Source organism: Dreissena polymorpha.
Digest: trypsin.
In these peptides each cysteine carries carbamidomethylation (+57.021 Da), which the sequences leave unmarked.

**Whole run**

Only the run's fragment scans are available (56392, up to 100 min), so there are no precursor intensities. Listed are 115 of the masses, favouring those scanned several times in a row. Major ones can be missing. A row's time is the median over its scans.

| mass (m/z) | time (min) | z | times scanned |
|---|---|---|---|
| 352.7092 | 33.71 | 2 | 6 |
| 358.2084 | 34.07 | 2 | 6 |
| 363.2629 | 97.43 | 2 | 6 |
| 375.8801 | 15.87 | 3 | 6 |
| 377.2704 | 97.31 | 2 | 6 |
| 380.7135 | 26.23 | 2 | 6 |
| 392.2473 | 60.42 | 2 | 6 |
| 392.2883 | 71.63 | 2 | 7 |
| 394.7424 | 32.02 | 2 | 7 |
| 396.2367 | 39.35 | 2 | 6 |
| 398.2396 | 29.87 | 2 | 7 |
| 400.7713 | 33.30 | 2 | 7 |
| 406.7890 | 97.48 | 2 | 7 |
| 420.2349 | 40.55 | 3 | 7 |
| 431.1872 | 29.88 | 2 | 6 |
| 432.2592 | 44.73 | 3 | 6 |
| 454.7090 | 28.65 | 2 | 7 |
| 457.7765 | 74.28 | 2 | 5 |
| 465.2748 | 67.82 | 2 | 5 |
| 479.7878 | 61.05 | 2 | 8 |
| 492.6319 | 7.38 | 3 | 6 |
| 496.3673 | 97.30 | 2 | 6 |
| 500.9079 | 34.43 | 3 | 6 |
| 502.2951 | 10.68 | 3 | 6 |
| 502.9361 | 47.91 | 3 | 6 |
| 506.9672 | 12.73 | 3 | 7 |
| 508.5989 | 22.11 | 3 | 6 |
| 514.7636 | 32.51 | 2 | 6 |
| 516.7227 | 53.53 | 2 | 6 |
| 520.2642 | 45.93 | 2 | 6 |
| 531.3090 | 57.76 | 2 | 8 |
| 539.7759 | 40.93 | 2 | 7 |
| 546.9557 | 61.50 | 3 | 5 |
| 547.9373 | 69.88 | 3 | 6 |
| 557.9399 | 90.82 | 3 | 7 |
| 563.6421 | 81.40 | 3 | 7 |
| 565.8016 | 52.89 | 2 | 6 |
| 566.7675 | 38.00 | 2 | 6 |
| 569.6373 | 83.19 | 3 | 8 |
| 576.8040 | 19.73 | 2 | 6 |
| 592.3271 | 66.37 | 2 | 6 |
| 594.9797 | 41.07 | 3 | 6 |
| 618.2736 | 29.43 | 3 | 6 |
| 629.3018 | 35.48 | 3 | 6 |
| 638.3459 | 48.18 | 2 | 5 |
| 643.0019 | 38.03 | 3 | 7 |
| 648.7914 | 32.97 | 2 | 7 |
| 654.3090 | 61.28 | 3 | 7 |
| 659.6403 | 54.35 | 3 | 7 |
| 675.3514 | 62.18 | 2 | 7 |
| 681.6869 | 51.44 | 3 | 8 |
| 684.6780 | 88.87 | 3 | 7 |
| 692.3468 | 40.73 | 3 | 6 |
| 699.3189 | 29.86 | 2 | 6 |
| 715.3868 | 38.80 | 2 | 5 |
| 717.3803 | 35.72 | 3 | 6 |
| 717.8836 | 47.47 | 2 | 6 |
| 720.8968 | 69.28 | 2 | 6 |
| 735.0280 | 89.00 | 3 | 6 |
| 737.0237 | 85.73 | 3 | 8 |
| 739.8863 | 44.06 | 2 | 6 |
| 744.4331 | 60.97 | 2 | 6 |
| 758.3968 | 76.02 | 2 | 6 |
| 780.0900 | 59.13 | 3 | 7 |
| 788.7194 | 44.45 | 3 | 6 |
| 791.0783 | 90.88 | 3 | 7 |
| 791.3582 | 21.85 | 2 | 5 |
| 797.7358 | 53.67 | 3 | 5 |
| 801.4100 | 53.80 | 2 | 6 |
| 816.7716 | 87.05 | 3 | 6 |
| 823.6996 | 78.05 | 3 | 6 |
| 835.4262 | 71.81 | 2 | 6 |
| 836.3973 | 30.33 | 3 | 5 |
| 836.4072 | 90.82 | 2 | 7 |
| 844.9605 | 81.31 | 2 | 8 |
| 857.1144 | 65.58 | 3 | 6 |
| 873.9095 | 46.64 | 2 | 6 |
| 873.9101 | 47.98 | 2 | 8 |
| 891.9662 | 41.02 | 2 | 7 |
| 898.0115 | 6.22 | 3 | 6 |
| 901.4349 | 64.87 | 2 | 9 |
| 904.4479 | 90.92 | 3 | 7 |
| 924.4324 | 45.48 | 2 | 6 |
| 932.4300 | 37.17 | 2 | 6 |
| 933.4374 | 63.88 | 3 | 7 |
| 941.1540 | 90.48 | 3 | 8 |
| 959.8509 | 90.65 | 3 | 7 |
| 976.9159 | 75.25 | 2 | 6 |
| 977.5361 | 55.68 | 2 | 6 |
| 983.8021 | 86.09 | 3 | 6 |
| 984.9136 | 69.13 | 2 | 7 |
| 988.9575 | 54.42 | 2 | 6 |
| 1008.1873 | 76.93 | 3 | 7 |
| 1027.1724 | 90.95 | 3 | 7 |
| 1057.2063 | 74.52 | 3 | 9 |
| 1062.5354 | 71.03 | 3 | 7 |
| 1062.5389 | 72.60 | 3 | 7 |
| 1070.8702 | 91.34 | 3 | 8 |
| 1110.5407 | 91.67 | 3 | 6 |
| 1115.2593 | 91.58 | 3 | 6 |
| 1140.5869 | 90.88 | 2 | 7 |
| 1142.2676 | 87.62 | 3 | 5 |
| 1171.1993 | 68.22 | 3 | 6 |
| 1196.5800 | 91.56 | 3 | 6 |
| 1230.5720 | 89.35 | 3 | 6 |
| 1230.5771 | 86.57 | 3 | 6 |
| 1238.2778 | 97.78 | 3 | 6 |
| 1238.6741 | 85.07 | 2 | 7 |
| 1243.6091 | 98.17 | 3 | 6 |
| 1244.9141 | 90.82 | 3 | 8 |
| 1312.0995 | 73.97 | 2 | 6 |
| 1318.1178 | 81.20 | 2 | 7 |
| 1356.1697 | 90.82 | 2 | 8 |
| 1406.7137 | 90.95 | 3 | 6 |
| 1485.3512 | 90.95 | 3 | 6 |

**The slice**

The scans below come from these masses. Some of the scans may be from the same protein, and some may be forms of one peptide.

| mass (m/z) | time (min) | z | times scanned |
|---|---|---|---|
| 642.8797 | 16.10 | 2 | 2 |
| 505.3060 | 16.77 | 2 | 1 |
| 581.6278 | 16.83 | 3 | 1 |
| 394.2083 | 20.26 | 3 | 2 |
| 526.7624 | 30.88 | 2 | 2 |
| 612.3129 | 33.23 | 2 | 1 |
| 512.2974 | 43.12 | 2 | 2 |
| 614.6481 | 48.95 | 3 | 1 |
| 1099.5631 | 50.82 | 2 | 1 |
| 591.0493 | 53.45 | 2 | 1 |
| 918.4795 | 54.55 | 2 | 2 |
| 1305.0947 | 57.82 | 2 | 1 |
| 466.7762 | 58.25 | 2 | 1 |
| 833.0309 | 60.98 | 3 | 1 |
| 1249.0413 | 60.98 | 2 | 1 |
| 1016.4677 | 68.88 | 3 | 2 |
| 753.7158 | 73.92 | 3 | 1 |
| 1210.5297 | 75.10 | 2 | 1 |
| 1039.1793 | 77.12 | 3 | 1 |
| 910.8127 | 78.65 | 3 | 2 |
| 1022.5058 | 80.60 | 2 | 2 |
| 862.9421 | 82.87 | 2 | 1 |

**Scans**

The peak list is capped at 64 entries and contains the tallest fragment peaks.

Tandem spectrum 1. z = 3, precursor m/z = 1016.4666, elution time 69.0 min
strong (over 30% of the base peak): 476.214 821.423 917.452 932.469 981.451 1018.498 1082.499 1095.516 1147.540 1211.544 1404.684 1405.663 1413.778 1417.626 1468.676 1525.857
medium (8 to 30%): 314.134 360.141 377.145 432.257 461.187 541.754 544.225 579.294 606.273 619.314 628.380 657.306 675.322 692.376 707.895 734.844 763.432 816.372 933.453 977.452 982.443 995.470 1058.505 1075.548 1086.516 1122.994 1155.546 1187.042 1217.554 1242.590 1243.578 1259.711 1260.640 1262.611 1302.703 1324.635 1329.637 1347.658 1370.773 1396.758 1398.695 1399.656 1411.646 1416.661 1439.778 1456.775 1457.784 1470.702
Identified fragments:
y3 432.257
y4 579.294
y5 692.376
y6 821.423
y7 981.451
y8 1082.499
y8^2 541.754
y9 1211.544
y9^2 606.273
y10 1324.635
y11 1411.646
y12 1468.676
y12^2 734.844
y13^2 816.372
y18^2 1122.994
y19^2 1187.042
y20^2 1243.578
b4 461.187
b6 675.322
b8 932.469
b9 1095.516
b10 1242.590
b11 1329.637
b12 1416.661
y5-CH4SO 628.380
y7-CH4SO 917.452
y8-CH4SO 1018.498
y9-CH4SO 1147.540
y11-CH4SO 1347.658
y12-CH4SO 1404.684
b3-H2O 314.134
b5-H2O 544.225
b6-H2O 657.306
TEE internal 360.141
Proposed peptide: TTEETLKEYFSSYGSIETCEIM(+15.99)KER
Assignment confidence: 99%
Protein: RRM domain-containing protein (DPMN_128758, A0A9D4H026)

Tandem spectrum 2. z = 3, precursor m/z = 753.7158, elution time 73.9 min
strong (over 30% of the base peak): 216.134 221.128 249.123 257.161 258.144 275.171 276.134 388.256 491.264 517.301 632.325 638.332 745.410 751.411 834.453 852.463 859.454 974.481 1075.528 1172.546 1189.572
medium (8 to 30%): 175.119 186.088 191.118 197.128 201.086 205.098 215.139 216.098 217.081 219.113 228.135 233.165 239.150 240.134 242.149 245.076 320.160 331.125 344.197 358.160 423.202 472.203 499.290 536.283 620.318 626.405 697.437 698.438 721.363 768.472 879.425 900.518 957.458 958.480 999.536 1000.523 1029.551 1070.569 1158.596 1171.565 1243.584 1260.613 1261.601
Identified fragments:
y2 275.171
y3 388.256
y4 517.301
y5 632.325
y6 745.410
y7 859.454
y8 974.481
y9 1075.528
y10 1189.572
y11 1260.613
b2 216.134
b5 491.264
b6 638.332
b7 751.411
b8 852.463
b9 999.536
b10 1070.569
y2-H2O 257.161
y2-NH3 258.144
y4-H2O 499.290
y8-NH3 957.458
y10-H2O 1171.565
y10-NH3 1172.546
y11-NH3 1243.584
b6-H2O 620.318
b8-H2O 834.453
AN internal 186.088
FA-CO internal 191.118
IT-H2O internal 197.128
GF internal 205.098
IT internal 215.139
NT internal 216.098
TD internal 217.081
FA internal 219.113
TF-CO internal 221.128
NI internal 228.135
IQ internal 242.149
DE internal 245.076
TF internal 249.123
GFA internal 276.134
TFA internal 320.160
NTD internal 331.125
IDE internal 358.160
GFAF internal 423.202
NIDE internal 472.203
Proposed peptide: SKGFAFITFANTDNIDEIQK
Assignment confidence: 99%
Protein: RRM domain-containing protein (DPMN_128758, A0A9D4H026)

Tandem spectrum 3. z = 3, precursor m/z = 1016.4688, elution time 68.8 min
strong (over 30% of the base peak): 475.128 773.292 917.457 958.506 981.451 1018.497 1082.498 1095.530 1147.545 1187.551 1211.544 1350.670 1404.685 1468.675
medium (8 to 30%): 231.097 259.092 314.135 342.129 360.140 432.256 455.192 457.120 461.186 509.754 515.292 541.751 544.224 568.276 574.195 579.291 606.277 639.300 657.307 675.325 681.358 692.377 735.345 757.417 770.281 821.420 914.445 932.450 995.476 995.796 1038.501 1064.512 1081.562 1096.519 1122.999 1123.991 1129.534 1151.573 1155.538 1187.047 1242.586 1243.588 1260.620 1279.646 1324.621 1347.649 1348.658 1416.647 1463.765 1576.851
Same precursor as scan 1 and at about the same time. Recurring here: scan 1's y8^2, y9, y9^2, y10, y12, y18^2, y19^2 and y20^2.
Identified fragments:
y3 432.256
y4 579.291
y5 692.377
y6 821.420
y7 981.451
y8 1082.498
y8^2 541.751
y9 1211.544
y9^2 606.277
y10 1324.621
y12 1468.675
y18^2 1122.999
y19^2 1187.047
y20^2 1243.588
b4 461.186
b6 675.325
b8 932.450
b9 1095.530
b10 1242.586
b12 1416.647
y4-CH4SO 515.292
y6-CH4SO 757.417
y7-CH4SO 917.457
y8-CH4SO 1018.497
y8-CH4SO^2 509.754
y9-CH4SO 1147.545
y10-CH4SO 1260.620
y12-CH4SO 1404.685
b3-H2O 314.135
b5-H2O 544.224
b6-H2O 657.307
b8-H2O 914.445
TEE-H2O internal 342.129
TEE internal 360.140
KEYF internal 568.276
y19^2 M+1 1187.551
Proposed peptide: TTEETLKEYFSSYGSIETCEIM(+15.99)KER
Assignment confidence: 99%
Protein: RRM domain-containing protein (DPMN_128758, A0A9D4H026)

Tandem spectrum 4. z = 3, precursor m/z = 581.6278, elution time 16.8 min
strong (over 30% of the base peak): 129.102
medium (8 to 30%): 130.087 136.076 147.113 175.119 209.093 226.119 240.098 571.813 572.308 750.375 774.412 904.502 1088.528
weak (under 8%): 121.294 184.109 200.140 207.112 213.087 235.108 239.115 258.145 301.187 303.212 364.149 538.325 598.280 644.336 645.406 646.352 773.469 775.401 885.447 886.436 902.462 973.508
Identified fragments:
y1 147.113
y8 646.352
y10 774.412
y11 902.462
y12 973.508
y13 1088.528
y15^2 644.336
y17^2 750.375
y1-H2O 129.102
y1-NH3 130.087
y7-NH3 572.308
y11-NH3 885.447
b2-H2O 226.119
PDAKDA internal 598.280
Proposed peptide: DKPDAKDAQGAGSGGGALK
Assignment confidence: 90%
Protein: RRM domain-containing protein (DPMN_128758, A0A9D4H026)

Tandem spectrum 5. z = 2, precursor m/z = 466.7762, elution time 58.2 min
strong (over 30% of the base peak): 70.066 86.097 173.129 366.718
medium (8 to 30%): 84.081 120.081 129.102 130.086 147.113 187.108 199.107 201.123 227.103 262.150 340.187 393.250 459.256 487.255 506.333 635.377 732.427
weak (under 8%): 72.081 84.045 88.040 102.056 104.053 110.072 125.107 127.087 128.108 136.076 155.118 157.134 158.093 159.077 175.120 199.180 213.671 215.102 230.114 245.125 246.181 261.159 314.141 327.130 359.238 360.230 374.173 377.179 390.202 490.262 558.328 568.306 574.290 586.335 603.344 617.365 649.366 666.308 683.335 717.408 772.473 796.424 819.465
Identified fragments:
y1 147.113
y2 246.181
y3 393.250
y4 506.333
y5 635.377
y6 732.427
y6^2 366.718
y7 819.465
b2 201.123
y1-H2O 129.102
y1-NH3 130.086
y5-H2O 617.365
a2 173.129
PE-CO internal 199.107
PE internal 227.103
LF internal 261.159
PEL internal 340.187
LFV internal 360.230
ELF internal 390.202
PELF internal 487.255
Imm-P 70.066
Imm-V 72.081
Imm-E-H2O 84.045
Imm-K-NH3 84.081
Imm-L/I 86.097
Imm-E 102.056
Imm-F 120.081
Proposed peptide: LSPELFVK
Assignment confidence: 99%
Protein: FHA domain-containing protein (DPMN_065973, A0A9D3YWY0)

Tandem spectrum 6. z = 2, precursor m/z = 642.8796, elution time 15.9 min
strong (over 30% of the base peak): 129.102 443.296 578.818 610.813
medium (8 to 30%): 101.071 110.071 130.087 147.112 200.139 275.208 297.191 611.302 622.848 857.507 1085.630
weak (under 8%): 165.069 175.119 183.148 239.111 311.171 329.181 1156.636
Identified fragments:
y1 147.112
y2 275.208
y4 443.296
y8 857.507
b2 200.139
b3 329.181
y1-H2O 129.102
y1-NH3 130.087
b3-H2O 311.171
PAK internal 297.191
Proposed peptide: KAEVVDTVPAKK
Assignment confidence: 99%
Protein: FHA domain-containing protein (DPMN_065973, A0A9D3YWY0)

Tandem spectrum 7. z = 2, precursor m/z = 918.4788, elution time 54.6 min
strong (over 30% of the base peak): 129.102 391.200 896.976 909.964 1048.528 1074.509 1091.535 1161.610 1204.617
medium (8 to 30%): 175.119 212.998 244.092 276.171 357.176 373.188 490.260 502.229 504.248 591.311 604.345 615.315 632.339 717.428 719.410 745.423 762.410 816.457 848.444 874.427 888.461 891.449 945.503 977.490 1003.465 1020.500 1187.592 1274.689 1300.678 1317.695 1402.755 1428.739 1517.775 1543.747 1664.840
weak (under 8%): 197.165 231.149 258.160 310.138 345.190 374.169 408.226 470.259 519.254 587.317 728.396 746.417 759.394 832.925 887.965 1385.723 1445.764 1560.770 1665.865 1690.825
Identified fragments: none
Proposed peptide: unknown

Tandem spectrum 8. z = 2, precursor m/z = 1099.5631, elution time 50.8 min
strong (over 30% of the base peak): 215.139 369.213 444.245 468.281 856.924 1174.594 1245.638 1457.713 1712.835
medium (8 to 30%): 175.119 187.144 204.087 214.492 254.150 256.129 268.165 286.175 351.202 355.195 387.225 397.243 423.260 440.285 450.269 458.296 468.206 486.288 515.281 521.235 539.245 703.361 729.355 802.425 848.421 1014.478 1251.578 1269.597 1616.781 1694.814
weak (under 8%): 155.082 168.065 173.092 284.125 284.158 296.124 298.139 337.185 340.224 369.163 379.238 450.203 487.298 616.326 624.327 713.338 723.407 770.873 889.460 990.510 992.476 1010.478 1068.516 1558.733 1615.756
Identified fragments:
y4 444.245
y5 515.281
y6 616.326
y7 703.361
y8 802.425
y9 889.460
y10 990.510
y12 1174.594
y13 1245.638
y15 1457.713
y15^2 729.355
y16 1558.733
y17 1615.756
y18 1712.835
y18^2 856.924
b2 215.139
b3 286.175
b4 387.225
b5 486.288
y16-H2O^2 770.873
y18-H2O 1694.814
y18-NH3^2 848.421
b3-H2O 268.165
b4-H2O 369.213
b5-H2O 468.281
b8-H2O 723.407
a2 187.144
a5 458.296
PG internal 155.082
AT internal 173.092
VPG internal 254.150
PGT internal 256.129
PDA internal 284.125
PAE internal 298.139
TVPG internal 355.195
PGTPD internal 468.206
PGTPDA internal 539.245
Proposed peptide: TLATVPGTPDAPSTSVSTAPAEK
Assignment confidence: 99%
Protein: FHA domain-containing protein (DPMN_065973, A0A9D3YWY0)

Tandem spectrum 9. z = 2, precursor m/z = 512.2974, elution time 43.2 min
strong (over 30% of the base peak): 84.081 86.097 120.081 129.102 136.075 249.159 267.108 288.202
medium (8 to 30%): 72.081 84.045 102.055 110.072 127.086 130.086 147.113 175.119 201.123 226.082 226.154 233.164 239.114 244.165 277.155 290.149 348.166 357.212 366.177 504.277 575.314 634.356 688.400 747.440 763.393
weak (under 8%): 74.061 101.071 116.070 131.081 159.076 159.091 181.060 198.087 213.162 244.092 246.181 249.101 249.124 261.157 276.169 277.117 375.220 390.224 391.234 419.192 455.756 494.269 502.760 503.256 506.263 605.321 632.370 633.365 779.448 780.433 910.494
Identified fragments:
y1 147.113
y2 244.165
y3 391.234
y4 506.263
y5 634.356
y6 747.440
y7 910.494
y7^2 455.756
b2 277.155
b5 633.365
b6 780.433
y1-H2O 129.102
y1-NH3 130.086
y2-H2O 226.154
b6-NH3 763.393
a2 249.159
IKD internal 357.212
Imm-K-NH3 84.081
Imm-L/I 86.097
Imm-F 120.081
Imm-Y 136.075
Proposed peptide: LYIKDFPK
Assignment confidence: 99%
Protein: RRM domain-containing protein (DPMN_128758, A0A9D4H026)

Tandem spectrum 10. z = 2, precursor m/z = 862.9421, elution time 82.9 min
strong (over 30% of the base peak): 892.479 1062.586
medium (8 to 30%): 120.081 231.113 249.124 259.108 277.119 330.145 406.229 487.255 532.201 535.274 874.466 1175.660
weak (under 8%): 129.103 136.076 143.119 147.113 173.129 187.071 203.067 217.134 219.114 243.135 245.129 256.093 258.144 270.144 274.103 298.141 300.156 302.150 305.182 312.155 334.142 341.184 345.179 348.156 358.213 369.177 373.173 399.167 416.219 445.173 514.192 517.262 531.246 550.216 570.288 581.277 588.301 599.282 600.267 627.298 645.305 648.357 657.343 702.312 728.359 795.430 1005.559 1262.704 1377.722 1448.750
Identified fragments:
y1 147.113
y3 305.182
y4 406.229
y5 535.274
y6 648.357
y7 795.430
y8 892.479
y9 1005.559
y10 1062.586
y11 1175.660
y12 1262.704
y13 1377.722
y14 1448.750
b2 277.119
b3 348.156
b5 550.216
y1-H2O 129.103
y5-H2O 517.262
y8-H2O 874.466
b2-H2O 259.108
b3-H2O 330.145
b4-H2O 445.173
b5-H2O 532.201
b7-H2O 702.312
a2 249.124
AD internal 187.071
DS internal 203.067
PF-CO internal 217.134
FA internal 219.114
LE internal 243.135
PF internal 245.129
ADS-H2O internal 256.093
SIG internal 258.144
ADS internal 274.103
FAD internal 334.142
IPF internal 358.213
DSIG internal 373.173
PFLE internal 487.255
PFLET internal 588.301
Imm-F 120.081
Proposed peptide: EFADSIGIPFLETSAK
Assignment confidence: 99%
Protein: Uncharacterized protein (DPMN_097179, A0A9D4LA33)

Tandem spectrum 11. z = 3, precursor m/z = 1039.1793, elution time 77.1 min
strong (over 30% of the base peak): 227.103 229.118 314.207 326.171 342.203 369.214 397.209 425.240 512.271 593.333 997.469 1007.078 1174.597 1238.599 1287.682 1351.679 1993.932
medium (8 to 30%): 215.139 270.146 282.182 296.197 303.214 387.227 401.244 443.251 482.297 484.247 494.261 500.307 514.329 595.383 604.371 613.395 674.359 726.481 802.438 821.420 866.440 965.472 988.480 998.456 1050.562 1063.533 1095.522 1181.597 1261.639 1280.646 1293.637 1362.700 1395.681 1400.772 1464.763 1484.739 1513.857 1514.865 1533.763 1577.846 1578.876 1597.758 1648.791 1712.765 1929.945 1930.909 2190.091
Identified fragments:
y5 604.371
y7 866.440
y9 1050.562
y11 1280.646
y12 1395.681
y14 1597.758
y15 1712.765
y18 1993.932
y18^2 997.469
y20 2190.091
y20^2 1095.522
y24^2 1293.637
b2 229.118
b3 342.203
b4 443.251
y7-CH4SO 802.438
y18-CH4SO 1929.945
y18-CH4SO^2 965.472
y18-H2O^2 988.480
y20-CH4SO^2 1063.533
y24-CH4SO^2 1261.639
y28-H2O^2 1484.739
b4-H2O 425.240
b5-H2O 512.271
a3 314.207
PAI internal 282.182
PEV internal 326.171
PEVA internal 397.209
VITS internal 401.244
PAIDS internal 484.247
PEVAP internal 494.261
PEVAPV internal 593.333
Proposed peptide: (+42.01)-SVITSPEVAPVPAIDSDDTEAIM(+15.99)DKVETK
Assignment confidence: 90%
Protein: H15 domain-containing protein (DPMN_015106, A0A9D4S571)
Looks chimeric with: VISSILLLGNM(+15.99)VFQQDRK/2 at m/z 1039.08, with y2 303.214, b4 387.227, b6 613.395, y5 674.359, b7 726.481, y10 1238.599, y11 1351.679

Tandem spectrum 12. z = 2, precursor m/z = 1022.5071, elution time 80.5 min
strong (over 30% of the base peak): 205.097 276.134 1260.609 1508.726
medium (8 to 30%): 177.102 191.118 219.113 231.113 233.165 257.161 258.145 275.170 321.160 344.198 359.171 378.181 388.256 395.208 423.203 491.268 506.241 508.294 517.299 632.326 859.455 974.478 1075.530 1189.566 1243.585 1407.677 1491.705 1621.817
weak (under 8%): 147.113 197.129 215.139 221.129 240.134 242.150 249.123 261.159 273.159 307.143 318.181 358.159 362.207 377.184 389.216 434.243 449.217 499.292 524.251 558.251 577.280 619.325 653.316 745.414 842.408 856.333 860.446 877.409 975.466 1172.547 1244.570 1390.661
Against scan 2, this peptide measures about 215.13 Da lighter. Shared peaks include scan 2's y4, y5, y6, y7, y8, y9, y10 and y11. Moved by the same mass: that scan's b5 to 276.134 (b3 here), b6 to 423.203 (b4 here).
Identified fragments:
y1 147.113
y2 275.170
y3 388.256
y4 517.299
y5 632.326
y6 745.414
y7 859.455
y8 974.478
y9 1075.530
y10 1189.566
y11 1260.609
y12 1407.677
y13 1508.726
y14 1621.817
b2 205.097
b3 276.134
b4 423.203
y2-H2O 257.161
y2-NH3 258.145
y4-H2O 499.292
y10-NH3 1172.547
y11-NH3 1243.585
y12-NH3 1390.661
y13-NH3 1491.705
b6-H2O 619.325
a2 177.102
a4 395.208
FA-CO internal 191.118
IT-H2O internal 197.129
IT internal 215.139
FA internal 219.113
TF-CO internal 221.129
TF-H2O internal 231.113
FI-CO internal 233.165
IQ internal 242.150
TF internal 249.123
FI internal 261.159
FIT-H2O internal 344.198
IDE internal 358.159
FIT internal 362.207
Proposed peptide: GFAFITFANTDNIDEIQK
Assignment confidence: 99%
Protein: RRM domain-containing protein (DPMN_128758, A0A9D4H026)

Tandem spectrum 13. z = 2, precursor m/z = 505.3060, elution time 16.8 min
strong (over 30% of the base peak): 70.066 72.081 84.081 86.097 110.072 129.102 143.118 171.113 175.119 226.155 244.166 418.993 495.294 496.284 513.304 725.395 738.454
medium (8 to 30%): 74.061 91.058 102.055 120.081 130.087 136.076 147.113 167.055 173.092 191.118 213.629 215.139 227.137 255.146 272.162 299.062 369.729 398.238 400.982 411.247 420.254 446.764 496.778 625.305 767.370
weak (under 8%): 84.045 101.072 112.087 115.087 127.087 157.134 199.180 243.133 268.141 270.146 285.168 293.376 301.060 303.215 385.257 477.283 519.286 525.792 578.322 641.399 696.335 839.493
Identified fragments:
y1 147.113
y2 244.166
y5 513.304
y6 641.399
y7 738.454
y7^2 369.729
y8 839.493
y8^2 420.254
b2 171.113
b3 272.162
y1-H2O 129.102
y1-NH3 130.087
y2-H2O 226.155
y2-NH3 227.137
y4-H2O 398.238
y5-H2O 495.294
y8-H2O^2 411.247
y9-H2O^2 446.764
a2 143.118
AT internal 173.092
ATP internal 270.146
Imm-P 70.066
Imm-V 72.081
Imm-T 74.061
Imm-K-NH3 84.081
Proposed peptide: VATPKPATPK
Assignment confidence: 99%
Protein: FHA domain-containing protein (DPMN_065973, A0A9D3YWY0)

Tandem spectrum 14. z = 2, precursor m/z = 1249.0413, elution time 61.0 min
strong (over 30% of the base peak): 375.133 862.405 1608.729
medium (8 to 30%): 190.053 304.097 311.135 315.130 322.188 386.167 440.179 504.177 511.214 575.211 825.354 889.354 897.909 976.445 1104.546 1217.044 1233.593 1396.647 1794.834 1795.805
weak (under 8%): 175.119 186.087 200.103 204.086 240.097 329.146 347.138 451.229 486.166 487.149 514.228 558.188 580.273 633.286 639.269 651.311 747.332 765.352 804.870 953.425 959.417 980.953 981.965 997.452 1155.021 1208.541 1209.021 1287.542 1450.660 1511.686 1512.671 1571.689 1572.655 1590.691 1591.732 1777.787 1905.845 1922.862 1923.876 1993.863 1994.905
Identified fragments:
y1 175.119
y2 322.188
y3 451.229
y4 580.273
y5 651.311
y6 765.352
y7 862.405
y8 976.445
y9 1104.546
y10 1233.593
y11 1396.647
y12 1511.686
y13 1608.729
y13^2 804.870
y14^2 897.909
y15 1922.862
y16^2 997.452
b1 190.053
b2 304.097
b3 375.133
b4 504.177
b5 575.211
b7 889.354
b16^2 959.417
y14-NH3 1777.787
y15-NH3 1905.845
y15-NH3^2 953.425
b2-CH4SO 240.097
b3-CH4SO 311.135
b4-CH4SO 440.179
b4-H2O 486.166
b4-NH3 487.149
b5-CH4SO 511.214
b5-NH3 558.188
b7-CH4SO 825.354
a3 347.138
parent-CH4SO^2 1217.044
NA internal 186.087
AQ internal 200.103
NAE internal 315.130
EAQ internal 329.146
NAEA internal 386.167
PDYEK internal 633.286
PDYEKN internal 747.332
Proposed peptide: (+42.01)-M(+15.99)NAEAQWPDYEKNPNAEEFR
Assignment confidence: 99%
Protein: RRM domain-containing protein (DPMN_128758, A0A9D4H026)

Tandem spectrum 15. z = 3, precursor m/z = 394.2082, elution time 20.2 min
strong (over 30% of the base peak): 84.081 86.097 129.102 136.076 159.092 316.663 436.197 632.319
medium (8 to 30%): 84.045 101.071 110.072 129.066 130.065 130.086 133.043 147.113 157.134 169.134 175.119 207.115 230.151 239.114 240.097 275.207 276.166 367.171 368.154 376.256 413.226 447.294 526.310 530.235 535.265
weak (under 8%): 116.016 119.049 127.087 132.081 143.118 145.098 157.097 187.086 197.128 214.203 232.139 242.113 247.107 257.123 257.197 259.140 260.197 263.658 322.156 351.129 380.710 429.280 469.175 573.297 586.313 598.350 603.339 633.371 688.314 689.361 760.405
Identified fragments:
y1 147.113
y2 275.207
y3 376.256
y4 447.294
y5 633.371
b2 257.123
y1-H2O 129.102
y1-NH3 130.086
y2-H2O 257.197
y4-H2O 429.280
b2-H2O 239.114
b2-NH3 240.097
b3-H2O 367.171
b3-NH3 368.154
b4-H2O 530.235
a1 101.071
Imm-Q-NH3 84.045
Imm-K-NH3 84.081
Imm-Y 136.076
Imm-W 159.092
Proposed peptide: QQQYWATKK
Assignment confidence: 99%
Protein: RRM domain-containing protein (DPMN_128758, A0A9D4H026)

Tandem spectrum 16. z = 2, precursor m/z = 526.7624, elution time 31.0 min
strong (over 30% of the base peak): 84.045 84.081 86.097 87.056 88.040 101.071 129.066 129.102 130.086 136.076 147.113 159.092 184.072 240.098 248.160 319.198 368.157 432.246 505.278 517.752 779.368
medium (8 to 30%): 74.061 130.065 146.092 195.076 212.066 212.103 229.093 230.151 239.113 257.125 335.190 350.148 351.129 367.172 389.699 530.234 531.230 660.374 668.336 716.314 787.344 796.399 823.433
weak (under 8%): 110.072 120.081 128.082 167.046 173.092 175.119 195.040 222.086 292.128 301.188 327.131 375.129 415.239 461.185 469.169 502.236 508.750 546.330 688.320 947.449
Compared with scan 15, this peptide measures about 128.09 Da lighter. The peaks in common include scan 15's b2 and y1. Shifted by that mass: that scan's y3 to 248.160 (y2 here), y4 to 319.198 (y3 here), y5 to 505.278 (y4 here).
Identified fragments:
y1 147.113
y2 248.160
y3 319.198
y4 505.278
y5 668.336
y6 796.399
b2 257.125
y1-H2O 129.102
y1-NH3 130.086
y2-H2O 230.151
y3-H2O 301.188
y6-NH3 779.368
y6-H2O^2 389.699
b2-H2O 239.113
b2-NH3 240.098
b3-H2O 367.172
b3-NH3 368.157
b4-H2O 530.234
b5-H2O 716.314
b6-H2O 787.344
a1 101.071
parent-H2O^2 517.752
AT internal 173.092
QY internal 292.128
YW internal 350.148
Imm-T 74.061
Imm-Q-NH3 84.045
Imm-K-NH3 84.081
Imm-Y 136.076
Imm-W 159.092
Proposed peptide: QQQYWATK
Assignment confidence: 99%
Protein: RRM domain-containing protein (DPMN_128758, A0A9D4H026)

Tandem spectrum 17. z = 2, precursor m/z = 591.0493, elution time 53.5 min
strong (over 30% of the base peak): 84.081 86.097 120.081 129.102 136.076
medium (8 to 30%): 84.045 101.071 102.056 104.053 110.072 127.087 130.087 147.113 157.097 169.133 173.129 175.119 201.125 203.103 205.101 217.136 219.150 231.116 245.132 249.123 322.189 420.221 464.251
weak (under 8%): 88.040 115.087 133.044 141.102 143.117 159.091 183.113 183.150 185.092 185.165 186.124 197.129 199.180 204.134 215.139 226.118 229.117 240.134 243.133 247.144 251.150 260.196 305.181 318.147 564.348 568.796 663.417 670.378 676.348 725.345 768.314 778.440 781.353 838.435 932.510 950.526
Identified fragments: none
Proposed peptide: no peptide assigned

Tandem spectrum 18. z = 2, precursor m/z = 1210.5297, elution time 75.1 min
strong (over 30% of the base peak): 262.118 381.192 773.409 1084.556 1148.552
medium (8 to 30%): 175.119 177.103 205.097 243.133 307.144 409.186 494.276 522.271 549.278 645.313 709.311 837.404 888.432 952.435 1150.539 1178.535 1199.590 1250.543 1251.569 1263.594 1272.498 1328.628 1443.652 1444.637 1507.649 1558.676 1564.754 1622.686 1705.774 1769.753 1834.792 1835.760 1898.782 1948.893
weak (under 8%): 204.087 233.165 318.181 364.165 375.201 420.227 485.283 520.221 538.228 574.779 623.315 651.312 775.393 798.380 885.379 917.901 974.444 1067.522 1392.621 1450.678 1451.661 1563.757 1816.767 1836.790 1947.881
Identified fragments:
y1 175.119
y4 549.278
y5 709.311
y6 837.404
y7 952.435
y9 1148.552
y10 1263.594
y11 1392.621
y12 1507.649
y13 1622.686
y14 1769.753
y14^2 885.379
y15 1898.782
b2 205.097
b3 262.118
b4 409.186
b5 522.271
b6 651.312
b7 798.380
b11 1272.498
y4-CH4SO 485.283
y5-CH4SO 645.313
y6-CH4SO 773.409
y7-CH4SO 888.432
y9-CH4SO 1084.556
y11-CH4SO 1328.628
y12-CH4SO 1443.652
y13-CH4SO 1558.676
y15-CH4SO 1834.792
y16-CH4SO 1947.881
a2 177.103
a4 381.192
a5 494.276
a6 623.315
parent-CH4SO^2 1178.535
GFI internal 318.181
y16-CH4SO M+1 1948.893
Proposed peptide: GFGFIEFDDEDPVDKCNLM(+15.99)R
Assignment confidence: 99%
Protein: RRM domain-containing protein (DPMN_128758, A0A9D4H026)

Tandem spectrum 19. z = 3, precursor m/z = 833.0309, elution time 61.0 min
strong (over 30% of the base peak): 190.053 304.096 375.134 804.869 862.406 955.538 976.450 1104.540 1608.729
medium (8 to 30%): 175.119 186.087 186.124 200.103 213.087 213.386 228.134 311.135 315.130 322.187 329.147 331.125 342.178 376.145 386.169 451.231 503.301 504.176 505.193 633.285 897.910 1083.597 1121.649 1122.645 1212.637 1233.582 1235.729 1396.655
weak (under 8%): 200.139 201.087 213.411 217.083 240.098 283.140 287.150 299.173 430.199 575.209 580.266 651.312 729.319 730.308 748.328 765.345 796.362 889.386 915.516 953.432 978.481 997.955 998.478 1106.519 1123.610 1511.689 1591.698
The same neutral mass as scan 14, at another charge and at about the same time. Shared peaks include that scan's y8, y9, y10, y11, y12, y13, y13^2 and y14^2.
Identified fragments:
y1 175.119
y2 322.187
y3 451.231
y4 580.266
y5 651.312
y6 765.345
y7 862.406
y8 976.450
y9 1104.540
y10 1233.582
y11 1396.655
y12 1511.689
y13 1608.729
y13^2 804.869
y14^2 897.910
b1 190.053
b2 304.096
b3 375.134
b4 504.176
b5 575.209
y6-NH3 748.328
y13-NH3 1591.698
y13-NH3^2 796.362
y14-NH3^2 889.386
y15-NH3^2 953.432
b2-CH4SO 240.098
b3-CH4SO 311.135
NA internal 186.087
AQ internal 200.103
AE internal 201.087
PD internal 213.087
PNA internal 283.140
NAE internal 315.130
EAQ internal 329.147
NAEA internal 386.169
PDYE internal 505.193
PDYEK internal 633.285
Proposed peptide: (+42.01)-M(+15.99)NAEAQWPDYEKNPNAEEFR
Assignment confidence: 99%
Protein: RRM domain-containing protein (DPMN_128758, A0A9D4H026)

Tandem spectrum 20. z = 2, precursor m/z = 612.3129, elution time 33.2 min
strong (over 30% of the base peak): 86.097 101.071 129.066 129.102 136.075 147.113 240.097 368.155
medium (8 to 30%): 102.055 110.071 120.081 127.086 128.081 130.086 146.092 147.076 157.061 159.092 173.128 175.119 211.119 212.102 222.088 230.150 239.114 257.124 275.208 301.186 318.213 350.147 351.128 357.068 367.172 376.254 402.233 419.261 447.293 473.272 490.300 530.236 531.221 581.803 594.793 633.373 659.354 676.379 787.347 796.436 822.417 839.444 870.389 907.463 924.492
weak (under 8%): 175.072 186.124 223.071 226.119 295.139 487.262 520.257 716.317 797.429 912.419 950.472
Compared with scan 15, this peptide measures about 43.01 Da heavier. The peaks in common include that scan's b2 and y1. Shifted by that mass: scan 15's y2 to 318.213, y3 to 419.261, y4 to 490.300, y5 to 676.379.
Identified fragments:
y1 147.113
y2 318.213
y3 419.261
y4 490.300
y5 676.379
y6 839.444
b2 257.124
y1-H2O 129.102
y1-NH3 130.086
y2-NH3 301.186
y3-NH3 402.233
y4-NH3 473.272
y5-NH3 659.354
y6-NH3 822.417
y7-NH3 950.472
b2-H2O 239.114
b2-NH3 240.097
b3-H2O 367.172
b3-NH3 368.155
b4-H2O 530.236
b4-NH3 531.221
b5-H2O 716.317
b6-H2O 787.347
a1 101.071
YW internal 350.147
Imm-Y 136.075
Imm-W 159.092
Proposed peptide: QQQYWATK(+43.01)K
Assignment confidence: 90%
Protein: RRM domain-containing protein (DPMN_128758, A0A9D4H026)

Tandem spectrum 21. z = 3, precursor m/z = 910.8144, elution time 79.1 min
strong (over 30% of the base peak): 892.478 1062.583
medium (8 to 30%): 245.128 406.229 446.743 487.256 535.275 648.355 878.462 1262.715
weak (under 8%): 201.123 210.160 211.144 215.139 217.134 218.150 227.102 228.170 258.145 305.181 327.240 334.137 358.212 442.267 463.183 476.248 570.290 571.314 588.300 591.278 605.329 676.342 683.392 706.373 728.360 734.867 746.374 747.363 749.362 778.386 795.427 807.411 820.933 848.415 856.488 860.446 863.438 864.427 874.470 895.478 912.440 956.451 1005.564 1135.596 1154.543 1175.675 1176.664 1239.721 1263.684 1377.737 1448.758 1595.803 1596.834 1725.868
Relative to scan 10, this peptide measures about 1005.55 Da heavier. Recurring here: scan 10's y7, y8, y9, y10, y11, y12, y13 and y14.
Identified fragments:
y2 218.150
y3 305.181
y4 406.229
y5 535.275
y6 648.355
y7 795.427
y8 892.478
y8^2 446.743
y9 1005.564
y10 1062.583
y11 1175.675
y12 1262.715
y13 1377.737
y14 1448.758
y15 1595.803
b2 228.170
b3 327.240
b4 442.267
b5 605.329
b6 706.373
b7 807.411
b8 878.462
b10 1135.596
b13^2 734.867
b14^2 778.386
b16 1725.868
b16^2 863.438
y2-NH3 201.123
y8-H2O 874.470
b2-H2O 210.160
b2-NH3 211.144
b5-NH3 588.300
b8-H2O 860.446
PF-CO internal 217.134
PF internal 245.128
KE internal 258.145
FAD internal 334.137
IPF internal 358.212
EFAD internal 463.183
AKEF internal 476.248
PFLE internal 487.256
Proposed peptide: KVVDYTTAKEFADSIGIPFLETSAK
Assignment confidence: 99%
Protein: Uncharacterized protein (DPMN_097179, A0A9D4LA33)

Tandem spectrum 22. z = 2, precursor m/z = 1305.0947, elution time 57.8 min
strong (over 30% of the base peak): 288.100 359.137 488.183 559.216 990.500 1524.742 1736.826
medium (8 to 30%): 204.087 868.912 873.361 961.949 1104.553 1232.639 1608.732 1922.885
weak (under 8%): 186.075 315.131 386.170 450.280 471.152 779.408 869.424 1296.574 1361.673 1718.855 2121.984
Identified fragments:
y3 450.280
y6 779.408
y8 990.500
y9 1104.553
y10 1232.639
y11 1361.673
y12 1524.742
y14 1736.826
y14^2 868.912
y15 1922.885
y15^2 961.949
y17 2121.984
b2 288.100
b3 359.137
b4 488.183
b5 559.216
b7 873.361
b4-NH3 471.152
parent-NH3^2 1296.574
NAE internal 315.131
Proposed peptide: (+42.01)-MNAEAQWPDYEKNPNAEEFRK
Assignment confidence: 99%
Protein: RRM domain-containing protein (DPMN_128758, A0A9D4H026)

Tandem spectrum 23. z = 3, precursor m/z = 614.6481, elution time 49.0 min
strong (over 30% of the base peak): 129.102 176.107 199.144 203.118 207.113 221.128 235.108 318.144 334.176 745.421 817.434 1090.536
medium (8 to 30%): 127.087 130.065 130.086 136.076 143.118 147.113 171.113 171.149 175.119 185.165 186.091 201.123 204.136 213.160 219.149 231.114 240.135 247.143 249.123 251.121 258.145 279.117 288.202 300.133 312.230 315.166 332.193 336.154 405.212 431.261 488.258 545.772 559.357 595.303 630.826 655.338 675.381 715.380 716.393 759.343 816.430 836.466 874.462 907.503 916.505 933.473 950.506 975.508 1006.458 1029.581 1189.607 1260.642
Identified fragments:
y1 147.113
y2 204.136
y3 332.193
y4 431.261
y5 559.357
y7 745.421
y8 874.462
y9 975.508
y9^2 488.258
y10 1090.536
y10^2 545.772
y11 1189.607
y11^2 595.303
y12 1260.642
y12^2 630.826
b2 249.123
b3 336.154
y1-H2O 129.102
y1-NH3 130.086
y3-NH3 315.166
b2-H2O 231.114
b3-H2O 318.144
a2 221.128
SFV internal 334.176
SFVA internal 405.212
Proposed peptide: FTSFVAVDTEGEKVQGK
Assignment confidence: 99%
Protein: von Willebrand factor A domain-containing protein 5A-like (DPMN_108447, A0A9D4K8V2)

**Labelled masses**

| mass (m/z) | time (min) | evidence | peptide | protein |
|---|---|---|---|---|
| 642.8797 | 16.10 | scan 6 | KAEVVDTVPAKK | FHA domain-containing protein (A0A9D3YWY0) |
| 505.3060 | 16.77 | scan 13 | VATPKPATPK | FHA domain-containing protein (A0A9D3YWY0) |
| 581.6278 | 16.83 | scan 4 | DKPDAKDAQGAGSGGGALK | RRM domain-containing protein (A0A9D4H026) |
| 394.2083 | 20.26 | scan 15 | QQQYWATKK | RRM domain-containing protein (A0A9D4H026) |
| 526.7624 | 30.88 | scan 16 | QQQYWATK | RRM domain-containing protein (A0A9D4H026) |
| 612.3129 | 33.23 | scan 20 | QQQYWATK(+43.01)K | RRM domain-containing protein (A0A9D4H026) |
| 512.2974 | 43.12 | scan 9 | LYIKDFPK | RRM domain-containing protein (A0A9D4H026) |
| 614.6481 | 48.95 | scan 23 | FTSFVAVDTEGEKVQGK | von Willebrand factor A domain-containing protein 5A-like (A0A9D4K8V2) |
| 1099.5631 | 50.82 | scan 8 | TLATVPGTPDAPSTSVSTAPAEK | FHA domain-containing protein (A0A9D3YWY0) |
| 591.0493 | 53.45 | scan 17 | not assigned | - |
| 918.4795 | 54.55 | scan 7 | not assigned | - |
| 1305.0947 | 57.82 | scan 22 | (+42.01)-MNAEAQWPDYEKNPNAEEFRK | RRM domain-containing protein (A0A9D4H026) |
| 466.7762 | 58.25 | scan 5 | LSPELFVK | FHA domain-containing protein (A0A9D3YWY0) |
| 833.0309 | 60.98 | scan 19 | (+42.01)-M(+15.99)NAEAQWPDYEKNPNAEEFR | RRM domain-containing protein (A0A9D4H026) |
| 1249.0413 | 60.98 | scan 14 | (+42.01)-M(+15.99)NAEAQWPDYEKNPNAEEFR | RRM domain-containing protein (A0A9D4H026) |
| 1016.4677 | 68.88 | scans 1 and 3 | TTEETLKEYFSSYGSIETCEIM(+15.99)KER | RRM domain-containing protein (A0A9D4H026) |
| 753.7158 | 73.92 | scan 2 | SKGFAFITFANTDNIDEIQK | RRM domain-containing protein (A0A9D4H026) |
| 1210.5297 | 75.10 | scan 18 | GFGFIEFDDEDPVDKCNLM(+15.99)R | RRM domain-containing protein (A0A9D4H026) |
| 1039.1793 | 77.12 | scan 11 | (+42.01)-SVITSPEVAPVPAIDSDDTEAIM(+15.99)DKVETK | H15 domain-containing protein (A0A9D4S571) |
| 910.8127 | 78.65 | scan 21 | KVVDYTTAKEFADSIGIPFLETSAK | Uncharacterized protein (A0A9D4LA33) |
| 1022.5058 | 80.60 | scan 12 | GFAFITFANTDNIDEIQK | RRM domain-containing protein (A0A9D4H026) |
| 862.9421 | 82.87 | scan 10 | EFADSIGIPFLETSAK | Uncharacterized protein (A0A9D4LA33) |

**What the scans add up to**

- Scans 1, 2, 3, 4, 9, 12, 14, 15, 16, 18, 19, 20 and 22: 10 peptides of RRM domain-containing protein (DPMN_128758, A0A9D4H026). These scans cover residues 1-21, 31-55, 61-80, 100-116 and 145-183 of its 279 residues.
- Scans 5, 6, 8 and 13: 4 peptides of FHA domain-containing protein (DPMN_065973, A0A9D3YWY0). These scans cover residues 380-389, 511-518, 577-599 and 1721-1732 of its 1868 residues.
- Scans 10 and 21: 2 peptides of Uncharacterized protein (DPMN_097179, A0A9D4LA33). These scans cover residues 124-148 of its 197 residues.